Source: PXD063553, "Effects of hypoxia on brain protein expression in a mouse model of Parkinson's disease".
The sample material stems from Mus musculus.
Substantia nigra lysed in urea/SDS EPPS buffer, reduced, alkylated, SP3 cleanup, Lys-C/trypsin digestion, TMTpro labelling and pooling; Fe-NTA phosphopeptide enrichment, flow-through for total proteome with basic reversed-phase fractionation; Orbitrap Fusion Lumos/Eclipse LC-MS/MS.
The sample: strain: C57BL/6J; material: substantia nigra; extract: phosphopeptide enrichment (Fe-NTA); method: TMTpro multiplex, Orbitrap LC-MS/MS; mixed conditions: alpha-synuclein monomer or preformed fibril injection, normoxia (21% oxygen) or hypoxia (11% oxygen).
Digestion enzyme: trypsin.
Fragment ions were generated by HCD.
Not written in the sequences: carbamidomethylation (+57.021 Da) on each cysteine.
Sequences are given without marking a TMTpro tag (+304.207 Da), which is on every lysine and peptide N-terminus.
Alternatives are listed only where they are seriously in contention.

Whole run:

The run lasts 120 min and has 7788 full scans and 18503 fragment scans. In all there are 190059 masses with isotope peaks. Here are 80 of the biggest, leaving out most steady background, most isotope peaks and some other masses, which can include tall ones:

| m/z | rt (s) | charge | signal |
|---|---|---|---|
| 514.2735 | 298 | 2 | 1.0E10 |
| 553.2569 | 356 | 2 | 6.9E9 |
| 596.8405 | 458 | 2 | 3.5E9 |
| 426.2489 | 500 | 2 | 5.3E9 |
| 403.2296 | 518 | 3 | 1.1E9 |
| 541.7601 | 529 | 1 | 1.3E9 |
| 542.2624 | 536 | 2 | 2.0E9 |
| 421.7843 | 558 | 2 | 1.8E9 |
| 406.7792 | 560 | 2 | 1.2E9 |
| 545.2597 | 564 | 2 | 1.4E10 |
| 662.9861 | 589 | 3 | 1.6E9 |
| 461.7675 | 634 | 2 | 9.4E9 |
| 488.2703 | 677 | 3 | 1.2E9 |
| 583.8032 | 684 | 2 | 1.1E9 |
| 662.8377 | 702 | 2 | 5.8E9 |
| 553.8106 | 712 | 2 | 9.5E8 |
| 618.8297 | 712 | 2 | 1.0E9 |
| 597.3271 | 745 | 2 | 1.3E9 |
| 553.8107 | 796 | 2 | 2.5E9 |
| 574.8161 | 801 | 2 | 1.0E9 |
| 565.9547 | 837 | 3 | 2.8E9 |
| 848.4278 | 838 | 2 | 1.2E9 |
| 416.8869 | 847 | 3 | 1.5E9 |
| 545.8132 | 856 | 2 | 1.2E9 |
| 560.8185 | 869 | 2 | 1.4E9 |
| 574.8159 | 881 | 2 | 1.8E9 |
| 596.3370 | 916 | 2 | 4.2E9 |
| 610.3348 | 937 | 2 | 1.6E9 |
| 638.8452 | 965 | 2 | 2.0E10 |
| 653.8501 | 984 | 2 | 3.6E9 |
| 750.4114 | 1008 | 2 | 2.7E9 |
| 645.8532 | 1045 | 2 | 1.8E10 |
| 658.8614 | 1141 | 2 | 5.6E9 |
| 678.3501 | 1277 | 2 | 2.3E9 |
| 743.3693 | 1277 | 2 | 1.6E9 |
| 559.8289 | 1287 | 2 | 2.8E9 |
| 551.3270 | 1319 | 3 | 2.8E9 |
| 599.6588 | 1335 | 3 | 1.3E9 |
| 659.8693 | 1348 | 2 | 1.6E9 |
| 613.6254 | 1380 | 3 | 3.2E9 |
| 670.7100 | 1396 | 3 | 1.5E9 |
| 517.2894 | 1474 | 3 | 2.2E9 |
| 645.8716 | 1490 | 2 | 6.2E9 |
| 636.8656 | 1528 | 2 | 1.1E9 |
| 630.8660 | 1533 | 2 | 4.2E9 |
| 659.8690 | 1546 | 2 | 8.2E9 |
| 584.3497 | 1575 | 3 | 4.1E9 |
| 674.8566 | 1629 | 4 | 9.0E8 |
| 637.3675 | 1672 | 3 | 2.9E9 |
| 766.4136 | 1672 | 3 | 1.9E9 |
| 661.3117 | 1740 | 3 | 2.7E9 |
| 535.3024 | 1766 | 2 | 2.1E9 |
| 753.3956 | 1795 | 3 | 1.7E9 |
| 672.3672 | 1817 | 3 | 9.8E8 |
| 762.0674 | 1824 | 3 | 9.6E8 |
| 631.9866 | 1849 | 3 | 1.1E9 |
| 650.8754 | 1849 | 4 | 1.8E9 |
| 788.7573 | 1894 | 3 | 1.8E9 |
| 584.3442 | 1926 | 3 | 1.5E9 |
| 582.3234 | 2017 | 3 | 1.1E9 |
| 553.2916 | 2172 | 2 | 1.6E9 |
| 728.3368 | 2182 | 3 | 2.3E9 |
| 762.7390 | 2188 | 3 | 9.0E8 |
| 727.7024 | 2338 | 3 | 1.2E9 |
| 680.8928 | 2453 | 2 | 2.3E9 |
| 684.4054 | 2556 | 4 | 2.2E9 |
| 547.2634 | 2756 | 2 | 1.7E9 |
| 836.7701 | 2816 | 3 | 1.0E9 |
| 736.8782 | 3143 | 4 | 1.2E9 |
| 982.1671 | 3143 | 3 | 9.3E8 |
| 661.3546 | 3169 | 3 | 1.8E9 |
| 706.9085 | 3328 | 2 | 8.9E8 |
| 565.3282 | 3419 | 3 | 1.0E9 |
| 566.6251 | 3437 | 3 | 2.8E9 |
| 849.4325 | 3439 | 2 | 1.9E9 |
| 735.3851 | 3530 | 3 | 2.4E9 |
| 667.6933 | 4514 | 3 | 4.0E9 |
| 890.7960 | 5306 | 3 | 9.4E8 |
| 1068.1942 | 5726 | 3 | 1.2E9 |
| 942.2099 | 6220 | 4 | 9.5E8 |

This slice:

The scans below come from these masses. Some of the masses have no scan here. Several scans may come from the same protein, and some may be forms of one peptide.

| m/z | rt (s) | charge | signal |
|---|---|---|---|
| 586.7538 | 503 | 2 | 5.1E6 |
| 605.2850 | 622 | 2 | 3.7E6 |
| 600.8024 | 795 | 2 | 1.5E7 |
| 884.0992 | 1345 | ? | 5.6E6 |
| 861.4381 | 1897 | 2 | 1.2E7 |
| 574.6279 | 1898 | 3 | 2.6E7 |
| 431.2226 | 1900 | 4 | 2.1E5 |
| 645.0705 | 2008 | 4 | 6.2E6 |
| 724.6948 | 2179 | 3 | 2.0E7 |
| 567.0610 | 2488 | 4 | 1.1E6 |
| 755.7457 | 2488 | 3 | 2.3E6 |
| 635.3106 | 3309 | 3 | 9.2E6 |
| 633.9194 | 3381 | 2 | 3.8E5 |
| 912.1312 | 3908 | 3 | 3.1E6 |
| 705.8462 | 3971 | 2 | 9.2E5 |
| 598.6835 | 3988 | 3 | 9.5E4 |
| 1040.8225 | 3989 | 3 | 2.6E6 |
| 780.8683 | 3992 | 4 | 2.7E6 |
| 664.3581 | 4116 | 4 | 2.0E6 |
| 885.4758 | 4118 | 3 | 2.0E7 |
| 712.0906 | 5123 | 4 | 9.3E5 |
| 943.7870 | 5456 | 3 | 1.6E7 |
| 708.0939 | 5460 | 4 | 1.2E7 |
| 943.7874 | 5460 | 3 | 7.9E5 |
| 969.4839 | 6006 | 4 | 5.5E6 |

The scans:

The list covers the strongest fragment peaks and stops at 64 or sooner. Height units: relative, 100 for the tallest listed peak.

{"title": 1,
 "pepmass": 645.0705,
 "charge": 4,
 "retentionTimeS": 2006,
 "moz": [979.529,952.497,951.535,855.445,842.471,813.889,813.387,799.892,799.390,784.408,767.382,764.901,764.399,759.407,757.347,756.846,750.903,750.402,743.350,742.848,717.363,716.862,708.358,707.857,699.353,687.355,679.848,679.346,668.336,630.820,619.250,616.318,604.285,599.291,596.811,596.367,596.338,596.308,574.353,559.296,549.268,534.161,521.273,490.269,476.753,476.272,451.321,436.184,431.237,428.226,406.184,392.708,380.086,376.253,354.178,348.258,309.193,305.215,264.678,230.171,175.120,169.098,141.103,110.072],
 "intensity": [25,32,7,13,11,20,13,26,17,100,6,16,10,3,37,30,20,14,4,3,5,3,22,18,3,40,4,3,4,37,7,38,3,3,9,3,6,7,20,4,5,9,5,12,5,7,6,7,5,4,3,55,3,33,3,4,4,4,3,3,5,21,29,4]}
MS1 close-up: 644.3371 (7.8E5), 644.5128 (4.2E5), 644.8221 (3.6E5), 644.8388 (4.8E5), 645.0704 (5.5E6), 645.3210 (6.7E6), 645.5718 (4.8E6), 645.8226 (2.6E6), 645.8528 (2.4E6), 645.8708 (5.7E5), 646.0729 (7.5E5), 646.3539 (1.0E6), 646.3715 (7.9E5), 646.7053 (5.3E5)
Explained peaks:
| m/z | ion |
|---|---|
| 110.072 | immonium H |
| 141.103 | internal PA-CO |
| 169.098 | internal PA |
| 175.120 | y1 |
| 305.215 | cleaved tag |
| 348.258 | a1 |
| 354.178 | internal PAGQ |
| 376.253 | b1 |
| 380.086 | internal PDS(ph) |
| 392.708 | y7²⁺ |
| 406.184 | internal PGGGH |
| 428.226 | y8²⁺ |
| 431.237 | y3 |
| 476.753 | y9²⁺ |
| 490.269 | b8²⁺ |
| 534.161 | internal PDS(ph)PG |
| 559.296 | y4 |
| 574.353 | b3 |
| 596.308 | b10²⁺ |
| 596.811 | b10²⁺ isotope |
| 599.291 | y5-NH3 |
| 616.318 | y5 |
| 630.820 | b11-H3PO4²⁺ |
| 679.346 | b12-H3PO4²⁺ |
| 679.848 | b12-H3PO4²⁺ isotope |
| 687.355 | y6 |
| 707.857 | b13-H3PO4²⁺ |
| 708.358 | b13-H3PO4²⁺ isotope |
| 756.846 | b13²⁺ |
| 757.347 | b13²⁺ isotope |
| 764.399 | b14-H3PO4²⁺ |
| 764.901 | b14-H3PO4²⁺ isotope |
| 767.382 | y7-NH3 |
| 784.408 | y7 |
| 813.387 | b14²⁺ |
| 813.889 | b14²⁺ isotope |
| 842.471 | b7 |
| 855.445 | y8 |
| 951.535 | a8 |
| 952.497 | y9 |
| 979.529 | b8 |
Best match: APTPGGGHPDS(ph)PGLPAPAGQQQR 99%

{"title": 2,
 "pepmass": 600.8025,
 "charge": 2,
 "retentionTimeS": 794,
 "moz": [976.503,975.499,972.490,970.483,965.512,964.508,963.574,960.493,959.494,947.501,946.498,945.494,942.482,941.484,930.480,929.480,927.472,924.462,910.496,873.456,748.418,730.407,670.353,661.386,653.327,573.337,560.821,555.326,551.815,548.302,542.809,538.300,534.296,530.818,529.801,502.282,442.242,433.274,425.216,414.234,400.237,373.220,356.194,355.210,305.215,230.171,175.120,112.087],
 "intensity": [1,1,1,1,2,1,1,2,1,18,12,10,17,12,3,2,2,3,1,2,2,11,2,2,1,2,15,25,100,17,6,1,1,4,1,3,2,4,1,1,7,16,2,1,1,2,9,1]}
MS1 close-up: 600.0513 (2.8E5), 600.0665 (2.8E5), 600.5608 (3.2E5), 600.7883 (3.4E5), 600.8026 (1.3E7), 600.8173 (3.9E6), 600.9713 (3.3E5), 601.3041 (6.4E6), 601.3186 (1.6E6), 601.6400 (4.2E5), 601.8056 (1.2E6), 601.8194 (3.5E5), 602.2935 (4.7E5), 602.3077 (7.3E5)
Explained peaks:
| m/z | ion |
|---|---|
| 112.087 | immonium R-NH3 |
| 175.120 | y1 |
| 305.215 | cleaved tag |
| 355.210 | y3-H2O |
| 356.194 | y3-NH3 |
| 373.220 | y3 |
| 433.274 | b1 |
| 442.242 | y4-H3PO4 |
| 548.302 | b2 |
| 551.815 | precursor-H3PO4²⁺ |
| 555.326 | y5-H3PO4 |
| 661.386 | b3 |
| 670.353 | y6-H3PO4 |
| 730.407 | b4-H3PO4 |
Best match: QDIS(ph)PTR 99%

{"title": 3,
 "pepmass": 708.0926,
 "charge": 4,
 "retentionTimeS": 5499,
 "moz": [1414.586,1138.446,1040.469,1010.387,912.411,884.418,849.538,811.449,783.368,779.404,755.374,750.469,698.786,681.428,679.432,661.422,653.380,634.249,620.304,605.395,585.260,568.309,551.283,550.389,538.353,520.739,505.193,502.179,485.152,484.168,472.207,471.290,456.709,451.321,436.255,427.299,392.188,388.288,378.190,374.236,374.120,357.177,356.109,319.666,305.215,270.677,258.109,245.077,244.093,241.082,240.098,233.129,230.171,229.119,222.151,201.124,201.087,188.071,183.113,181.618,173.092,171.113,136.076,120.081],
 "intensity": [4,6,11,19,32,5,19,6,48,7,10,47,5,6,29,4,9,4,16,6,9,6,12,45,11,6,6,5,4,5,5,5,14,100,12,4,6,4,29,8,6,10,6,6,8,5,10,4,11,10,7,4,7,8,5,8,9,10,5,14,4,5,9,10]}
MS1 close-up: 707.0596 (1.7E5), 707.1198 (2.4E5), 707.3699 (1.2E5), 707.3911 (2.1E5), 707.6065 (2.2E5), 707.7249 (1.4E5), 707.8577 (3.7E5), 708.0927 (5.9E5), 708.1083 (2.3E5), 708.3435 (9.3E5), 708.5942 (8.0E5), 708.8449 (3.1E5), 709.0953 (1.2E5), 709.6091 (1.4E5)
Explained peaks:
| m/z | ion |
|---|---|
| 136.076 | immonium Y |
| 171.113 | internal VA |
| 173.092 | internal AE-CO |
| 201.087 | internal AE |
| 201.124 | internal DI-CO |
| 229.119 | internal DI |
| 240.098 | internal EQ-H2O |
| 244.093 | internal DQ |
| 245.077 | internal ED |
| 258.109 | internal EQ |
| 305.215 | cleaved tag |
| 356.109 | internal EED-H2O |
| 357.177 | internal IDQ |
| 374.120 | internal EED |
| 436.255 | b1 |
| 451.321 | y1 |
| 472.207 | internal DIDQ |
| 502.179 | internal QEED |
| 550.389 | y2 |
| 551.283 | b2 |
| 620.304 | b3-H3PO4 |
| 661.422 | y3-H2O |
| 679.432 | y3 |
| 750.469 | y4 |
| 783.368 | b4-H3PO4 |
| 849.538 | y5 |
| 912.411 | b5-H3PO4 |
| 1010.387 | b5 |
| 1040.469 | b6-H3PO4 |
| 1138.446 | b6 |
Best match: MDS(ph)YEQEEDIDQIVAEVK 99%

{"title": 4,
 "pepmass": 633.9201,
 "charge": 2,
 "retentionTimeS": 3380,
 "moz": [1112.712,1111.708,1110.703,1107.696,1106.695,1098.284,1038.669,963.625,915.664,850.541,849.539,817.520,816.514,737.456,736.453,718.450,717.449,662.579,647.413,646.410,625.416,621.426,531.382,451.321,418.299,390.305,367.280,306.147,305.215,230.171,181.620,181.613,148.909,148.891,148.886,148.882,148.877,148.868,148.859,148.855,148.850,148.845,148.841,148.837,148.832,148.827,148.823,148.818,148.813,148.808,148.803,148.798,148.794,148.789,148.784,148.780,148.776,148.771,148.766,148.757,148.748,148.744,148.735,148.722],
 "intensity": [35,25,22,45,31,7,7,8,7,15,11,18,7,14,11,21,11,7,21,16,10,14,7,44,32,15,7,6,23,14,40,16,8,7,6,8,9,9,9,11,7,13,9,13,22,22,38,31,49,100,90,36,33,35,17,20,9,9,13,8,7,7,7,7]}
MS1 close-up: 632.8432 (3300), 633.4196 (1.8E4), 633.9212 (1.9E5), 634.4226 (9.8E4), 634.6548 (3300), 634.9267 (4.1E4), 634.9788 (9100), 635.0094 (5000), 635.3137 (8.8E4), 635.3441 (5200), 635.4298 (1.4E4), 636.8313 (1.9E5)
Explained peaks: nothing assigned
Best match: no confident match

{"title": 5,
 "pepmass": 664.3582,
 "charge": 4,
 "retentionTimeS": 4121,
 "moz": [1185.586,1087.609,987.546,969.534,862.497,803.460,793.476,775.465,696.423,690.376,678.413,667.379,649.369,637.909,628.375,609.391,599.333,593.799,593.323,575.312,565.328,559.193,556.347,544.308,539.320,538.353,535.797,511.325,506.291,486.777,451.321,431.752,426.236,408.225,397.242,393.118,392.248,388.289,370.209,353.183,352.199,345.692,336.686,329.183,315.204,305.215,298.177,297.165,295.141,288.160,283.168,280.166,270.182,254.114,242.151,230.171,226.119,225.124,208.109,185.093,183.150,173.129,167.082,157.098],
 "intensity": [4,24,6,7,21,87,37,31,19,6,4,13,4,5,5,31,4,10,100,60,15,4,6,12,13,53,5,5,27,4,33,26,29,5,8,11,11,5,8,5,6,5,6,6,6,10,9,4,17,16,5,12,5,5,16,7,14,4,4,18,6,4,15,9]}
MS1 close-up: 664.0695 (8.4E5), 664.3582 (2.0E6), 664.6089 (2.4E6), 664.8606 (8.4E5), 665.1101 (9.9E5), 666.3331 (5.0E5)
Explained peaks:
| m/z | ion |
|---|---|
| 157.098 | internal SP-CO |
| 167.082 | internal SP-H2O |
| 185.093 | internal SP |
| 226.119 | internal QP |
| 242.151 | internal IQ |
| 280.166 | internal SPL-H2O |
| 298.177 | internal SPL |
| 305.215 | cleaved tag |
| 329.183 | internal SIQ |
| 370.209 | internal QLQ |
| 392.248 | b1 |
| 393.118 | internal PQS(ph) |
| 397.242 | y5²⁺ |
| 426.236 | internal PSIQ |
| 431.752 | y6-H3PO4²⁺ |
| 451.321 | y1 |
| 506.291 | b2 |
| 538.353 | y2 |
| 539.320 | internal PSIQL |
| 544.308 | y8-H3PO4²⁺ |
| 565.328 | a3 |
| 575.312 | b3-H2O |
| 593.323 | b3 |
| 609.391 | y3 |
| 667.379 | internal PSIQLQ |
| 678.413 | y4-H2O |
| 690.376 | b4 |
| 696.423 | y4 |
| 775.465 | y5-H2O |
| 793.476 | y5 |
| 803.460 | b5 |
| 862.497 | y6-H3PO4 |
| 969.534 | b7-H2O |
| 987.546 | b7 |
| 1087.609 | y8-H3PO4 |
| 1185.586 | y8 |
Best match: SNSPLPSIQLQPQS(ph)PSASK 99%

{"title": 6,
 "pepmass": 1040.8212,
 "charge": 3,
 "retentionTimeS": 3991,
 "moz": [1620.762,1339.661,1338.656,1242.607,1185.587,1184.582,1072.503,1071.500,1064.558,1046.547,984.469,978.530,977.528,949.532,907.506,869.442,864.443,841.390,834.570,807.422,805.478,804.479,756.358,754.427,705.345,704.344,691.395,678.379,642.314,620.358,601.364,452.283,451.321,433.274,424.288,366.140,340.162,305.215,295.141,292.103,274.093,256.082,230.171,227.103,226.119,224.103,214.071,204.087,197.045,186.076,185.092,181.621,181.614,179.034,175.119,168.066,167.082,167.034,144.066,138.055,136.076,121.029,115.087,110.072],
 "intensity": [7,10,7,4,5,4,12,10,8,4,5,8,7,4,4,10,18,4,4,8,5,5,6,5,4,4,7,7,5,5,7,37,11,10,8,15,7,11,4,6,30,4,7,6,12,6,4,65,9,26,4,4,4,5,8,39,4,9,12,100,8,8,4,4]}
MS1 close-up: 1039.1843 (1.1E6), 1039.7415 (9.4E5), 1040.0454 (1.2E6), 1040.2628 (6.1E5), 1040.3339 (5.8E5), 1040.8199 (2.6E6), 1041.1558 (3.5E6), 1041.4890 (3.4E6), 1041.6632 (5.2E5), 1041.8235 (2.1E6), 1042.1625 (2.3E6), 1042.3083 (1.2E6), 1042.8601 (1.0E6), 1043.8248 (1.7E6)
Explained peaks:
| m/z | ion |
|---|---|
| 110.072 | immonium H |
| 175.119 | y1 |
| 305.215 | cleaved tag |
| 340.162 | internal PQN |
| 424.288 | a1 |
| 452.283 | b1 |
| 642.314 | y5 |
| 678.379 | b3 |
| 704.344 | y13-H3PO4²⁺ |
| 756.358 | y6 |
| 807.422 | b4 |
| 864.443 | b5 |
| 869.442 | y7 |
| 949.532 | a6 |
| 977.528 | b6 |
| 978.530 | b6 isotope |
| 984.469 | y8 |
| 1046.547 | b7-H2O |
| 1064.558 | b7 |
| 1071.500 | y9 |
| 1072.503 | y9 isotope |
| 1184.582 | y10 |
| 1185.587 | y10 isotope |
| 1338.656 | y12 |
| 1339.661 | y12 isotope |
Best match: FPEEGISPQNPDS(ph)PGLSDLNCGHLR 98%

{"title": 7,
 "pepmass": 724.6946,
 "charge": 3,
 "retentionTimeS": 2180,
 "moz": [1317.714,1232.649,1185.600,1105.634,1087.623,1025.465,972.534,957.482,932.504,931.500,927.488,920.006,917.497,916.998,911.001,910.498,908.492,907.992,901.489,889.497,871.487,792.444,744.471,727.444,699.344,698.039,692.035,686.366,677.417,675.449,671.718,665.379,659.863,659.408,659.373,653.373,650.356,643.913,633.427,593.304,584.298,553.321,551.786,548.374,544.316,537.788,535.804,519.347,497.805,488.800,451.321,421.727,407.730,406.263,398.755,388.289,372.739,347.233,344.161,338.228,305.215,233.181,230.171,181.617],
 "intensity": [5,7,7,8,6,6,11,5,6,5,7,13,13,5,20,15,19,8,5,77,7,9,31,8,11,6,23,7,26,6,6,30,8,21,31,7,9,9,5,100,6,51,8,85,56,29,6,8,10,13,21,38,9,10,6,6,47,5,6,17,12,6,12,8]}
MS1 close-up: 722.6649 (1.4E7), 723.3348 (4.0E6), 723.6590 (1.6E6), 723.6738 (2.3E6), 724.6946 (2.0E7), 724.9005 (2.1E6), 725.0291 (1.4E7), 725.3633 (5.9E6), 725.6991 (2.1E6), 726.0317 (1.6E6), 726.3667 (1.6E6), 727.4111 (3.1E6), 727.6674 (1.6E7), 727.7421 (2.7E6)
Explained peaks:
| m/z | ion |
|---|---|
| 305.215 | cleaved tag |
| 338.228 | b3²⁺ |
| 372.739 | b4-H3PO4²⁺ |
| 406.263 | b1 |
| 421.727 | b4²⁺ |
| 451.321 | y1 |
| 519.347 | b2 |
| 548.374 | y2 |
| 551.786 | b6²⁺ |
| 593.304 | b7-H3PO4²⁺ |
| 659.408 | y3-H2O |
| 675.449 | b3 |
| 677.417 | y3 |
| 692.035 | precursor-H3PO4³⁺ |
| 699.344 | b9-H3PO4²⁺ |
| 744.471 | b4-H3PO4 |
| 792.444 | y4 |
| 871.487 | y5-H2O |
| 889.497 | y5 |
| 972.534 | y6-H3PO4 |
| 1185.600 | b7-H3PO4 |
| 1232.649 | y8-H3PO4 |
Best match: TIRS(ph)PYT(ph)PDEPK 99%

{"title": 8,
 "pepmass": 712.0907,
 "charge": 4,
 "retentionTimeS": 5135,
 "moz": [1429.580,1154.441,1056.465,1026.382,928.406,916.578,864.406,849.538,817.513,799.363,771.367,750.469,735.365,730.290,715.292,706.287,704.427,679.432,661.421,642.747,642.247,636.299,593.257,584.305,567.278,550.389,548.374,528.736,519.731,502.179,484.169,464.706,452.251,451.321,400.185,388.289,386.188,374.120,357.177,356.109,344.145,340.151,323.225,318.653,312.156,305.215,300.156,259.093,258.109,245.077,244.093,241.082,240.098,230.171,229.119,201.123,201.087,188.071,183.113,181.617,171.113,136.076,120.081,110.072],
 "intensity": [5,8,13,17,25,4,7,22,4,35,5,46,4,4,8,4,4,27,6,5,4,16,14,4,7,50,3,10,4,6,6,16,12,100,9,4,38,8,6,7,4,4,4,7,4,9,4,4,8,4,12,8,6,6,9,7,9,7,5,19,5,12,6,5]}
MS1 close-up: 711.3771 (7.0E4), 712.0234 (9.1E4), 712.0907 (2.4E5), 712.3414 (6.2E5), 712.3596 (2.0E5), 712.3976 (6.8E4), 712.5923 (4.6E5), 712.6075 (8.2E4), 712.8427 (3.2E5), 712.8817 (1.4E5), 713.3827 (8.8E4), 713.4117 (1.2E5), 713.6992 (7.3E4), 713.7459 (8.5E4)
Compared with scan 3, this peptide measures about 15.99 Da heavier. The peaks in common include that scan's y1, y2, y3, y4 and y5. Shifted by that mass: that scan's b1 to 452.251, b2 to 567.278, b5 to 1026.382, b6 to 1154.441.
Explained peaks:
| m/z | ion |
|---|---|
| 136.076 | immonium Y |
| 171.113 | internal VA |
| 201.087 | internal AE |
| 201.123 | internal DI-CO |
| 229.119 | internal DI |
| 240.098 | internal EQ-H2O |
| 241.082 | internal EE-H2O |
| 244.093 | internal DQ |
| 245.077 | internal ED |
| 258.109 | internal EQ |
| 259.093 | internal EE |
| 300.156 | internal VAE |
| 305.215 | cleaved tag |
| 344.145 | internal DID |
| 356.109 | internal EED-H2O |
| 357.177 | internal IDQ |
| 374.120 | internal EED |
| 451.321 | y1 |
| 452.251 | b1 |
| 502.179 | internal QEED |
| 550.389 | y2 |
| 567.278 | b2 |
| 636.299 | b3-H3PO4 |
| 661.421 | y3-H2O |
| 679.432 | y3 |
| 706.287 | a3 |
| 750.469 | y4 |
| 799.363 | b4-H3PO4 |
| 849.538 | y5 |
| 928.406 | b5-H3PO4 |
| 1026.382 | b5 |
| 1056.465 | b6-H3PO4 |
| 1154.441 | b6 |
| 1429.580 | b9-H3PO4 |
Best match: M(ox)DS(ph)YEQEEDIDQIVAEVK 99%

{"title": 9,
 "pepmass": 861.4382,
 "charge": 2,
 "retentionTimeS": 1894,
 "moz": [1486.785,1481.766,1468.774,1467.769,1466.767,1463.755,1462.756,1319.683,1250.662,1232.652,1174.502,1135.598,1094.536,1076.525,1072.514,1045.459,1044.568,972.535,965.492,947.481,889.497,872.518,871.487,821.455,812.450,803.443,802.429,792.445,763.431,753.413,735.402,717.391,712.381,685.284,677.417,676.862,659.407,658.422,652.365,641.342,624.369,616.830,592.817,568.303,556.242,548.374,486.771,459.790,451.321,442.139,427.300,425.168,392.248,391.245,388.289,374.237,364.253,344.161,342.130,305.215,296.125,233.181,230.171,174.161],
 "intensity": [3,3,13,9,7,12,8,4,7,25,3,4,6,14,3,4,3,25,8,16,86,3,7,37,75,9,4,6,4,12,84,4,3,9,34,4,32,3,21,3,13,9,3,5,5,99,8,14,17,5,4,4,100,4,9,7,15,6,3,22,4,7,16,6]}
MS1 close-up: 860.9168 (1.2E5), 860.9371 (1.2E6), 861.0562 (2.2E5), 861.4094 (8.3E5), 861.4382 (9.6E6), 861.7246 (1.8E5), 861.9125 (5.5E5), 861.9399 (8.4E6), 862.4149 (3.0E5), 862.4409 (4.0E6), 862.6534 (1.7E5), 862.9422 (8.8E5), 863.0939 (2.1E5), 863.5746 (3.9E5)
Relative to scan 7, this peptide measures about 450.20 Da lighter. Shared peaks include that scan's y1, y2, y3, y4 and y5.
Explained peaks:
| m/z | ion |
|---|---|
| 305.215 | cleaved tag |
| 342.130 | internal PDE |
| 364.253 | a1 |
| 392.248 | b1 |
| 442.139 | internal PYT(ph) |
| 451.321 | y1 |
| 486.771 | y6-H3PO4²⁺ |
| 548.374 | y2 |
| 568.303 | y7-H3PO4²⁺ |
| 616.830 | y8-H3PO4²⁺ |
| 624.369 | a3 |
| 652.365 | b3 |
| 659.407 | y3-H2O |
| 677.417 | y3 |
| 735.402 | b4-H3PO4 |
| 792.445 | y4 |
| 812.450 | precursor-H3PO4²⁺ |
| 871.487 | y5-H2O |
| 889.497 | y5 |
| 947.481 | b6-H3PO4 |
| 972.535 | y6-H3PO4 |
| 1045.459 | b6 |
| 1076.525 | b7-H3PO4 |
| 1135.598 | y7-H3PO4 |
| 1174.502 | b7 |
| 1232.652 | y8-H3PO4 |
Best match: SPYT(ph)PDEPK 99%

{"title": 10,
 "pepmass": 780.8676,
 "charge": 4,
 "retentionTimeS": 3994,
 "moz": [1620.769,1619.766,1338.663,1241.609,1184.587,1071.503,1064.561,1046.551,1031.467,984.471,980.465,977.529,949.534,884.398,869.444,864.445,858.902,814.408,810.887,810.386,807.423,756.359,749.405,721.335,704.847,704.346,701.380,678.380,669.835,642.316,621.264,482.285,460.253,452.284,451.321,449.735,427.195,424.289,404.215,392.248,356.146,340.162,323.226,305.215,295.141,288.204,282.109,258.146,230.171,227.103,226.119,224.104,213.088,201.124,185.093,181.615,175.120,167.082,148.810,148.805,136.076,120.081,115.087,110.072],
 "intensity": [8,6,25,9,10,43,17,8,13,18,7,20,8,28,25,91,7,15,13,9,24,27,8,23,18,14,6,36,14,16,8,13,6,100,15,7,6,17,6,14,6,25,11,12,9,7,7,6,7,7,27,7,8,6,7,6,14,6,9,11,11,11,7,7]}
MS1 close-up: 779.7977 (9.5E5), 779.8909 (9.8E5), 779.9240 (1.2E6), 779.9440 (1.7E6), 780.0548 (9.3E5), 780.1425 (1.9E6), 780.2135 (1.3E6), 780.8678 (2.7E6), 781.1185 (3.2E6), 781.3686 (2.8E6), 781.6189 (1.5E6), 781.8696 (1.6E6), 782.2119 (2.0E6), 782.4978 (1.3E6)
The same neutral mass as scan 6, in a different charge state and at about the same time. The peaks in common include scan 6's y1, y5, y6, y7, y8, y9, y10 and y12.
Explained peaks:
| m/z | ion |
|---|---|
| 110.072 | immonium H |
| 120.081 | immonium F |
| 167.082 | internal SP-H2O |
| 175.120 | y1 |
| 185.093 | internal SP |
| 201.124 | internal IS |
| 213.088 | internal PD |
| 226.119 | internal PQ |
| 227.103 | internal PE |
| 258.146 | internal GIS |
| 288.204 | y2 |
| 305.215 | cleaved tag |
| 340.162 | internal PQN |
| 356.146 | internal PEE |
| 424.289 | a1 |
| 427.195 | internal SPQN |
| 452.284 | b1 |
| 482.285 | y4 |
| 642.316 | y5 |
| 669.835 | y12²⁺ |
| 678.380 | b3 |
| 704.346 | y13-H3PO4²⁺ |
| 704.847 | y13-H3PO4²⁺ isotope |
| 756.359 | y6 |
| 807.423 | b4 |
| 810.386 | y15-H3PO4²⁺ |
| 810.887 | y15-H3PO4²⁺ isotope |
| 864.445 | b5 |
| 869.444 | y7 |
| 949.534 | a6 |
| 977.529 | b6 |
| 984.471 | y8 |
| 1046.551 | b7-H2O |
| 1064.561 | b7 |
| 1071.503 | y9 |
| 1184.587 | y10 |
| 1241.609 | y11 |
| 1338.663 | y12 |
| 1619.766 | y15-H3PO4 |
| 1620.769 | y15-H3PO4 isotope |
Best match: FPEEGISPQNPDS(ph)PGLSDLNCGHLR 99%

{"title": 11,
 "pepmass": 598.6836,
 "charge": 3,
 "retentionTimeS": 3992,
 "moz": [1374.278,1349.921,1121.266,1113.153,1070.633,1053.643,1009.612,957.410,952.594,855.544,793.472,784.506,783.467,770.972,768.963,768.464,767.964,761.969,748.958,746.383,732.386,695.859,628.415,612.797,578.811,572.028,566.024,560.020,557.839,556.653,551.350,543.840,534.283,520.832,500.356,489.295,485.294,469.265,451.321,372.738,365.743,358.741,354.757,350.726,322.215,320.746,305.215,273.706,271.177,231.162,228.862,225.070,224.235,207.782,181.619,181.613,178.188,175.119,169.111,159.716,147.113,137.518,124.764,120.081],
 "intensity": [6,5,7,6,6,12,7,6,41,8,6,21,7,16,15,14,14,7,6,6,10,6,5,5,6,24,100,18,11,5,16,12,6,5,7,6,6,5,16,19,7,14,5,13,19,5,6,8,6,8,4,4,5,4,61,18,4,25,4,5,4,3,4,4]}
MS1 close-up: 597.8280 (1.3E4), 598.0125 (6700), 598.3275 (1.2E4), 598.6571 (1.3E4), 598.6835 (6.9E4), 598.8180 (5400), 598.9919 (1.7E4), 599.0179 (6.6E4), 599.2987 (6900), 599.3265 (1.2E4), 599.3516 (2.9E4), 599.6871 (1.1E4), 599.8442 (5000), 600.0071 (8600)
Explained peaks:
| m/z | ion |
|---|---|
| 175.119 | y1 |
| 231.162 | b1²⁺ |
| 271.177 | y2-NH3 |
| 305.215 | cleaved tag |
| 322.215 | b3-H3PO4²⁺ |
| 372.738 | b4-H3PO4²⁺ |
| 485.294 | b7-H3PO4²⁺ |
| 500.356 | y4 |
| 534.283 | b7²⁺ |
| 566.024 | precursor-H3PO4³⁺ |
| 628.415 | y5 |
| 784.506 | y7 |
| 855.544 | y8 |
| 952.594 | y9 |
| 1053.643 | y10 |
Best match: RLS(ph)TPAGVQVILR 98%

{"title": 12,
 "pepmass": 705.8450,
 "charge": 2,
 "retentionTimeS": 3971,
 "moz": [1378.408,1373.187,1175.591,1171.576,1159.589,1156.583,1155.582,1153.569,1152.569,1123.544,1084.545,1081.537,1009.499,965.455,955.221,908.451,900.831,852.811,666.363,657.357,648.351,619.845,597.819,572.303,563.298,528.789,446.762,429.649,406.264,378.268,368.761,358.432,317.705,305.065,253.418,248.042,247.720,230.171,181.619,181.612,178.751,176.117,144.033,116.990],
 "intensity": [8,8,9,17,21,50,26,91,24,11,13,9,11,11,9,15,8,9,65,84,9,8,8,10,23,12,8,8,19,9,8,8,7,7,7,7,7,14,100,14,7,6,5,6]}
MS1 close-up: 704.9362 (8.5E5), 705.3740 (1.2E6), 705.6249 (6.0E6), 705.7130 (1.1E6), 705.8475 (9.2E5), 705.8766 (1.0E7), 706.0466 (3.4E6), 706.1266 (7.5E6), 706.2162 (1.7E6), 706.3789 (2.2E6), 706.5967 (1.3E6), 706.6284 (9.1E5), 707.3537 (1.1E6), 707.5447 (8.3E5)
Explained peaks: nothing assigned
Best match: no reliable match

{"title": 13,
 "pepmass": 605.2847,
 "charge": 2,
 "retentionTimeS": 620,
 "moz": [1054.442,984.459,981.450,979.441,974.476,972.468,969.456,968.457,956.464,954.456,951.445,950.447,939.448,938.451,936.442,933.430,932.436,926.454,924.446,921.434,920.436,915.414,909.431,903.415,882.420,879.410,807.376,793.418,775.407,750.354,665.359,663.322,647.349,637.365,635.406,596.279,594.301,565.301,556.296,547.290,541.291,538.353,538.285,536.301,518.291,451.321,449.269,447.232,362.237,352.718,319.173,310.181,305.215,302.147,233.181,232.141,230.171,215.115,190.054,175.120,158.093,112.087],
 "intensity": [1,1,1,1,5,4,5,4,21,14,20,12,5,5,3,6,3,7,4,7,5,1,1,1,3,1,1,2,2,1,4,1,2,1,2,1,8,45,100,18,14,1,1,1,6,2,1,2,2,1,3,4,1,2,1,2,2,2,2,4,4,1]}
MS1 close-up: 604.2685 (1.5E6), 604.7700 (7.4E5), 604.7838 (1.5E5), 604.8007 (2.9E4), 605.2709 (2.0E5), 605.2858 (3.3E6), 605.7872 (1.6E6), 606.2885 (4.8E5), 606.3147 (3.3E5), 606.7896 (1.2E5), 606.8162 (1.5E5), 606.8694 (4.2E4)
Explained peaks:
| m/z | ion |
|---|---|
| 112.087 | immonium R-NH3 |
| 158.093 | y1-NH3 |
| 175.120 | y1 |
| 215.115 | y2-NH3 |
| 232.141 | y2 |
| 302.147 | y3-NH3 |
| 305.215 | cleaved tag |
| 319.173 | y3 |
| 362.237 | b1 |
| 447.232 | y4 |
| 449.269 | b2 |
| 518.291 | b3-H3PO4 |
| 556.296 | precursor-H3PO4²⁺ |
| 594.301 | y5 |
| 596.279 | precursor-H2O²⁺ |
| 663.322 | y6-H3PO4 |
| 665.359 | b4-H3PO4 |
| 750.354 | y7-H3PO4 |
| 793.418 | b5-H3PO4 |
Best match: GSS(ph)FQSGR 98%

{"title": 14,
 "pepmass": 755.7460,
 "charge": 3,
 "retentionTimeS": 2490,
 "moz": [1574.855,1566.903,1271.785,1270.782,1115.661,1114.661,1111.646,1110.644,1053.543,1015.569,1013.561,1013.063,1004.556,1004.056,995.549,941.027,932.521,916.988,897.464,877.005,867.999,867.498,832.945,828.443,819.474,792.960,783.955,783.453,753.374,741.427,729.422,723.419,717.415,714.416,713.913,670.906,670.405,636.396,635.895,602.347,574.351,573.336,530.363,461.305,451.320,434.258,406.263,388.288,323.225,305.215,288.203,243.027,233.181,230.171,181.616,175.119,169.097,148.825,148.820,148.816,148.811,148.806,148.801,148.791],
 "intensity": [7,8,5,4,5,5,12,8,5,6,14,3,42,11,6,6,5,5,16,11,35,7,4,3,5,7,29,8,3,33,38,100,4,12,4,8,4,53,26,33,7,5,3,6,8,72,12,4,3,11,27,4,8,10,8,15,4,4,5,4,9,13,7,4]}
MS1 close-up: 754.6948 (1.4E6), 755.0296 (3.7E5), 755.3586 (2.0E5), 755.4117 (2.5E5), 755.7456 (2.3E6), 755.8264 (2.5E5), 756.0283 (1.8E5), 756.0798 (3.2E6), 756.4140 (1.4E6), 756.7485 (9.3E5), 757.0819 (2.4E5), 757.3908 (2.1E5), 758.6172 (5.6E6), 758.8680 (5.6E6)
Explained peaks:
| m/z | ion |
|---|---|
| 169.097 | internal PA |
| 175.119 | y1 |
| 288.203 | y2 |
| 305.215 | cleaved tag |
| 406.263 | a1 |
| 434.258 | b1 |
| 530.363 | internal PK |
| 573.336 | y5 |
| 574.351 | a3 |
| 602.347 | b3 |
| 635.895 | y9²⁺ |
| 670.405 | y10-H3PO4²⁺ |
| 713.913 | b8-H3PO4²⁺ |
| 723.419 | y7-H2O |
| 741.427 | y7 |
| 783.453 | y12-H3PO4²⁺ |
| 828.443 | b5 |
| 867.498 | y14-H3PO4²⁺ |
| 897.464 | b6-H3PO4 |
| 1270.782 | y9 |
| 1271.785 | y9 isotope |
Best match: EPAPES(ph)PKPAGVEIR 99%

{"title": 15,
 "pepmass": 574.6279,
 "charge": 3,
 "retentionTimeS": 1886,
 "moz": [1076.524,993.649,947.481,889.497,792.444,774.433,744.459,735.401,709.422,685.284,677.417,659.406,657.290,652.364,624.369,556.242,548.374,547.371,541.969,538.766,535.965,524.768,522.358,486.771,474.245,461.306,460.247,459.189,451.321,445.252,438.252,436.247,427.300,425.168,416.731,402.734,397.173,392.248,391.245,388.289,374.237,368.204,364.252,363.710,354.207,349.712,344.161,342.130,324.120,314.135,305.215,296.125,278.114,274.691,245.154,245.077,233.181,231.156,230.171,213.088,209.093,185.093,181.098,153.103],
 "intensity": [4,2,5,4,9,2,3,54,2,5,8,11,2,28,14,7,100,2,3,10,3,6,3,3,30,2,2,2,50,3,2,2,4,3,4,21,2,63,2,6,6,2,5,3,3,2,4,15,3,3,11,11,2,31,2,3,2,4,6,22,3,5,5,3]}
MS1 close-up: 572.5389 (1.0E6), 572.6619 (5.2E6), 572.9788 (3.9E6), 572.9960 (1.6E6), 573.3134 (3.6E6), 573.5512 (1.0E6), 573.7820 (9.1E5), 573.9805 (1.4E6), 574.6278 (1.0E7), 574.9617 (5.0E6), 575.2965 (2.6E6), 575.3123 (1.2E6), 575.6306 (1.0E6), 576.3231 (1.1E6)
Same neutral mass as scan 9, at another charge and at about the same time. Recurring here: scan 9's b1, b3, y1, y2, y3, y4 and y5.
Explained peaks:
| m/z | ion |
|---|---|
| 185.093 | internal PD-CO |
| 213.088 | internal PD |
| 245.077 | internal DE |
| 274.691 | y2²⁺ |
| 305.215 | cleaved tag |
| 324.120 | internal PDE-H2O |
| 342.130 | internal PDE |
| 364.252 | a1 |
| 392.248 | b1 |
| 436.247 | y5-H2O²⁺ |
| 445.252 | y5²⁺ |
| 451.321 | y1 |
| 461.306 | a2 |
| 486.771 | y6-H3PO4²⁺ |
| 541.969 | precursor-H3PO4³⁺ |
| 548.374 | y2 |
| 624.369 | a3 |
| 652.364 | b3 |
| 659.406 | y3-H2O |
| 677.417 | y3 |
| 735.401 | b4-H3PO4 |
| 774.433 | y4-H2O |
| 792.444 | y4 |
| 889.497 | y5 |
| 947.481 | b6-H3PO4 |
| 1076.524 | b7-H3PO4 |
Best match: SPYT(ph)PDEPK 99%

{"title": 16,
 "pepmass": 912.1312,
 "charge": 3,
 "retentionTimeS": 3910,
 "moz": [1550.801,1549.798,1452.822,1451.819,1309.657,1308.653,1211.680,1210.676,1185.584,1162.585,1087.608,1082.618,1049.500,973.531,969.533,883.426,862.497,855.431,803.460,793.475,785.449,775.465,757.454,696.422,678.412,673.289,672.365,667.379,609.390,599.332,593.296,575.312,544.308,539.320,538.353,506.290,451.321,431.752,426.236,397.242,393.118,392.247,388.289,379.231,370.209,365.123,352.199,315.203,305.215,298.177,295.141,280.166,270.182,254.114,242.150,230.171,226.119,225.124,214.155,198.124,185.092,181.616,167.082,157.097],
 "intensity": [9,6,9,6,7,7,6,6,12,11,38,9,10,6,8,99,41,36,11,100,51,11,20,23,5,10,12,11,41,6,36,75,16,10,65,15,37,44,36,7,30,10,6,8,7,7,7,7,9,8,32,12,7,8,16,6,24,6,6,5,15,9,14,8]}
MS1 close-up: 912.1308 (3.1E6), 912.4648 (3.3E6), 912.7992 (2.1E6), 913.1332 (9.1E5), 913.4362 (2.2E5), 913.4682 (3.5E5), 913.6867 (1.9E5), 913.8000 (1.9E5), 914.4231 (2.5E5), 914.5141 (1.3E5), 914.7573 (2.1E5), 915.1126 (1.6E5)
Against scan 5, this peptide measures about 79.97 Da heavier. Recurring here: scan 5's b2, y1, y2, y3, y4, y5, y5²⁺ and y8. Shifted by that mass: scan 5's b3 to 673.289, b5 to 883.426.
Explained peaks:
| m/z | ion |
|---|---|
| 157.097 | internal PS-CO |
| 167.082 | internal PS-H2O |
| 185.092 | internal PS |
| 198.124 | internal QP-CO |
| 214.155 | internal IQ-CO |
| 226.119 | internal QP |
| 242.150 | internal IQ |
| 280.166 | internal LPS-H2O |
| 298.177 | internal LPS |
| 305.215 | cleaved tag |
| 370.209 | internal QLQ |
| 392.247 | b1 |
| 393.118 | internal PQS(ph) |
| 397.242 | y5²⁺ |
| 426.236 | internal PSIQ |
| 431.752 | y6-H3PO4²⁺ |
| 451.321 | y1 |
| 506.290 | b2 |
| 538.353 | y2 |
| 539.320 | internal PSIQL |
| 544.308 | y8-H3PO4²⁺ |
| 575.312 | b3-H3PO4 |
| 593.296 | y8²⁺ |
| 609.390 | y3 |
| 667.379 | internal PSIQLQ |
| 672.365 | b4-H3PO4 |
| 673.289 | b3 |
| 678.412 | y4-H2O |
| 696.422 | y4 |
| 775.465 | y5-H2O |
| 785.449 | b5-H3PO4 |
| 793.475 | y5 |
| 855.431 | a5 |
| 862.497 | y6-H3PO4 |
| 883.426 | b5 |
| 969.533 | b7-H3PO4 |
| 1049.500 | b7-H2O |
| 1082.618 | b8-H3PO4 |
| 1087.608 | y8-H3PO4 |
| 1162.585 | b8-H2O |
| 1185.584 | y8 |
| 1210.676 | b9-H3PO4 |
| 1211.680 | b9-H3PO4 isotope |
| 1308.653 | b9 |
| 1309.657 | b9 isotope |
| 1451.819 | b11-H3PO4 |
| 1452.822 | b11-H3PO4 isotope |
| 1549.798 | b11 |
| 1550.801 | b11 isotope |
Best match: SNS(ph)PLPSIQLQPQS(ph)PSASK 99%

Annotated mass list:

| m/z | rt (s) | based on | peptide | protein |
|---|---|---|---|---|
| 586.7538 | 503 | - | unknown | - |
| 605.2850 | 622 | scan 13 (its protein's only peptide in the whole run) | GSS(ph)FQSGR | Exoc2 (rests on one peptide) |
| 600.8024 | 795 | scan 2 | QDIS(ph)PTR | Apba1 |
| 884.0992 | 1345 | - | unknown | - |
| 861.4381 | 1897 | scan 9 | SPYT(ph)PDEPK | Apba1 |
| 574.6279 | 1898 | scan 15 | SPYT(ph)PDEPK | Apba1 |
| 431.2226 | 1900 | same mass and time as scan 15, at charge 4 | SPYT(ph)PDEPK | Apba1 |
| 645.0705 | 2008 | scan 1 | APTPGGGHPDS(ph)PGLPAPAGQQQR | Apba1 |
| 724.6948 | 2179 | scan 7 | TIRS(ph)PYT(ph)PDEPK | Apba1 |
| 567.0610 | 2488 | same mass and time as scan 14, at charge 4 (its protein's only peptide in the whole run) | EPAPES(ph)PKPAGVEIR | Dpysl3 (rests on one peptide) |
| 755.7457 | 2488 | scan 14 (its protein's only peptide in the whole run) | EPAPES(ph)PKPAGVEIR | Dpysl3 (rests on one peptide) |
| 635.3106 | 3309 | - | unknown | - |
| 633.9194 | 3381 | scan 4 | unknown | - |
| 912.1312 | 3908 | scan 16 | SNS(ph)PLPSIQLQPQS(ph)PSASK | Pcdh1 |
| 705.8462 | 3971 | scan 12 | unknown | - |
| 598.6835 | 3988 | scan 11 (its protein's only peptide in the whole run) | RLS(ph)TPAGVQVILR | Mrpl34 (rests on one peptide) |
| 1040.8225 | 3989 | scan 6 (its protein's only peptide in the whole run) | FPEEGISPQNPDS(ph)PGLSDLNCGHLR | Dnajc12 (rests on one peptide) |
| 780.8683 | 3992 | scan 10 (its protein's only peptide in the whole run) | FPEEGISPQNPDS(ph)PGLSDLNCGHLR | Dnajc12 (rests on one peptide) |
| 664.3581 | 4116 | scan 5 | SNSPLPSIQLQPQS(ph)PSASK | Pcdh1 |
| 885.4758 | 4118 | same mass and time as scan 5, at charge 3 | SNSPLPSIQLQPQS(ph)PSASK | Pcdh1 |
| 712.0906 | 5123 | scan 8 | M(ox)DS(ph)YEQEEDIDQIVAEVK | Apba1 |
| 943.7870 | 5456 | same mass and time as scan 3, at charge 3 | MDS(ph)YEQEEDIDQIVAEVK | Apba1 |
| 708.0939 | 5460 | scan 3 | MDS(ph)YEQEEDIDQIVAEVK | Apba1 |
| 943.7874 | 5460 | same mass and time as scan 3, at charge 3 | MDS(ph)YEQEEDIDQIVAEVK | Apba1 |
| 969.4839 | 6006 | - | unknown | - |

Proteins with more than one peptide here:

- Scans 1, 2, 3, 7, 8, 9 and 15: 5 peptides of Amyloid-beta A4 precursor protein-binding family A member 1 (Apba1, B2RUJ5). These scans cover residues 265-282, 307-329, 369-380 and 388-394 of its 842 residues.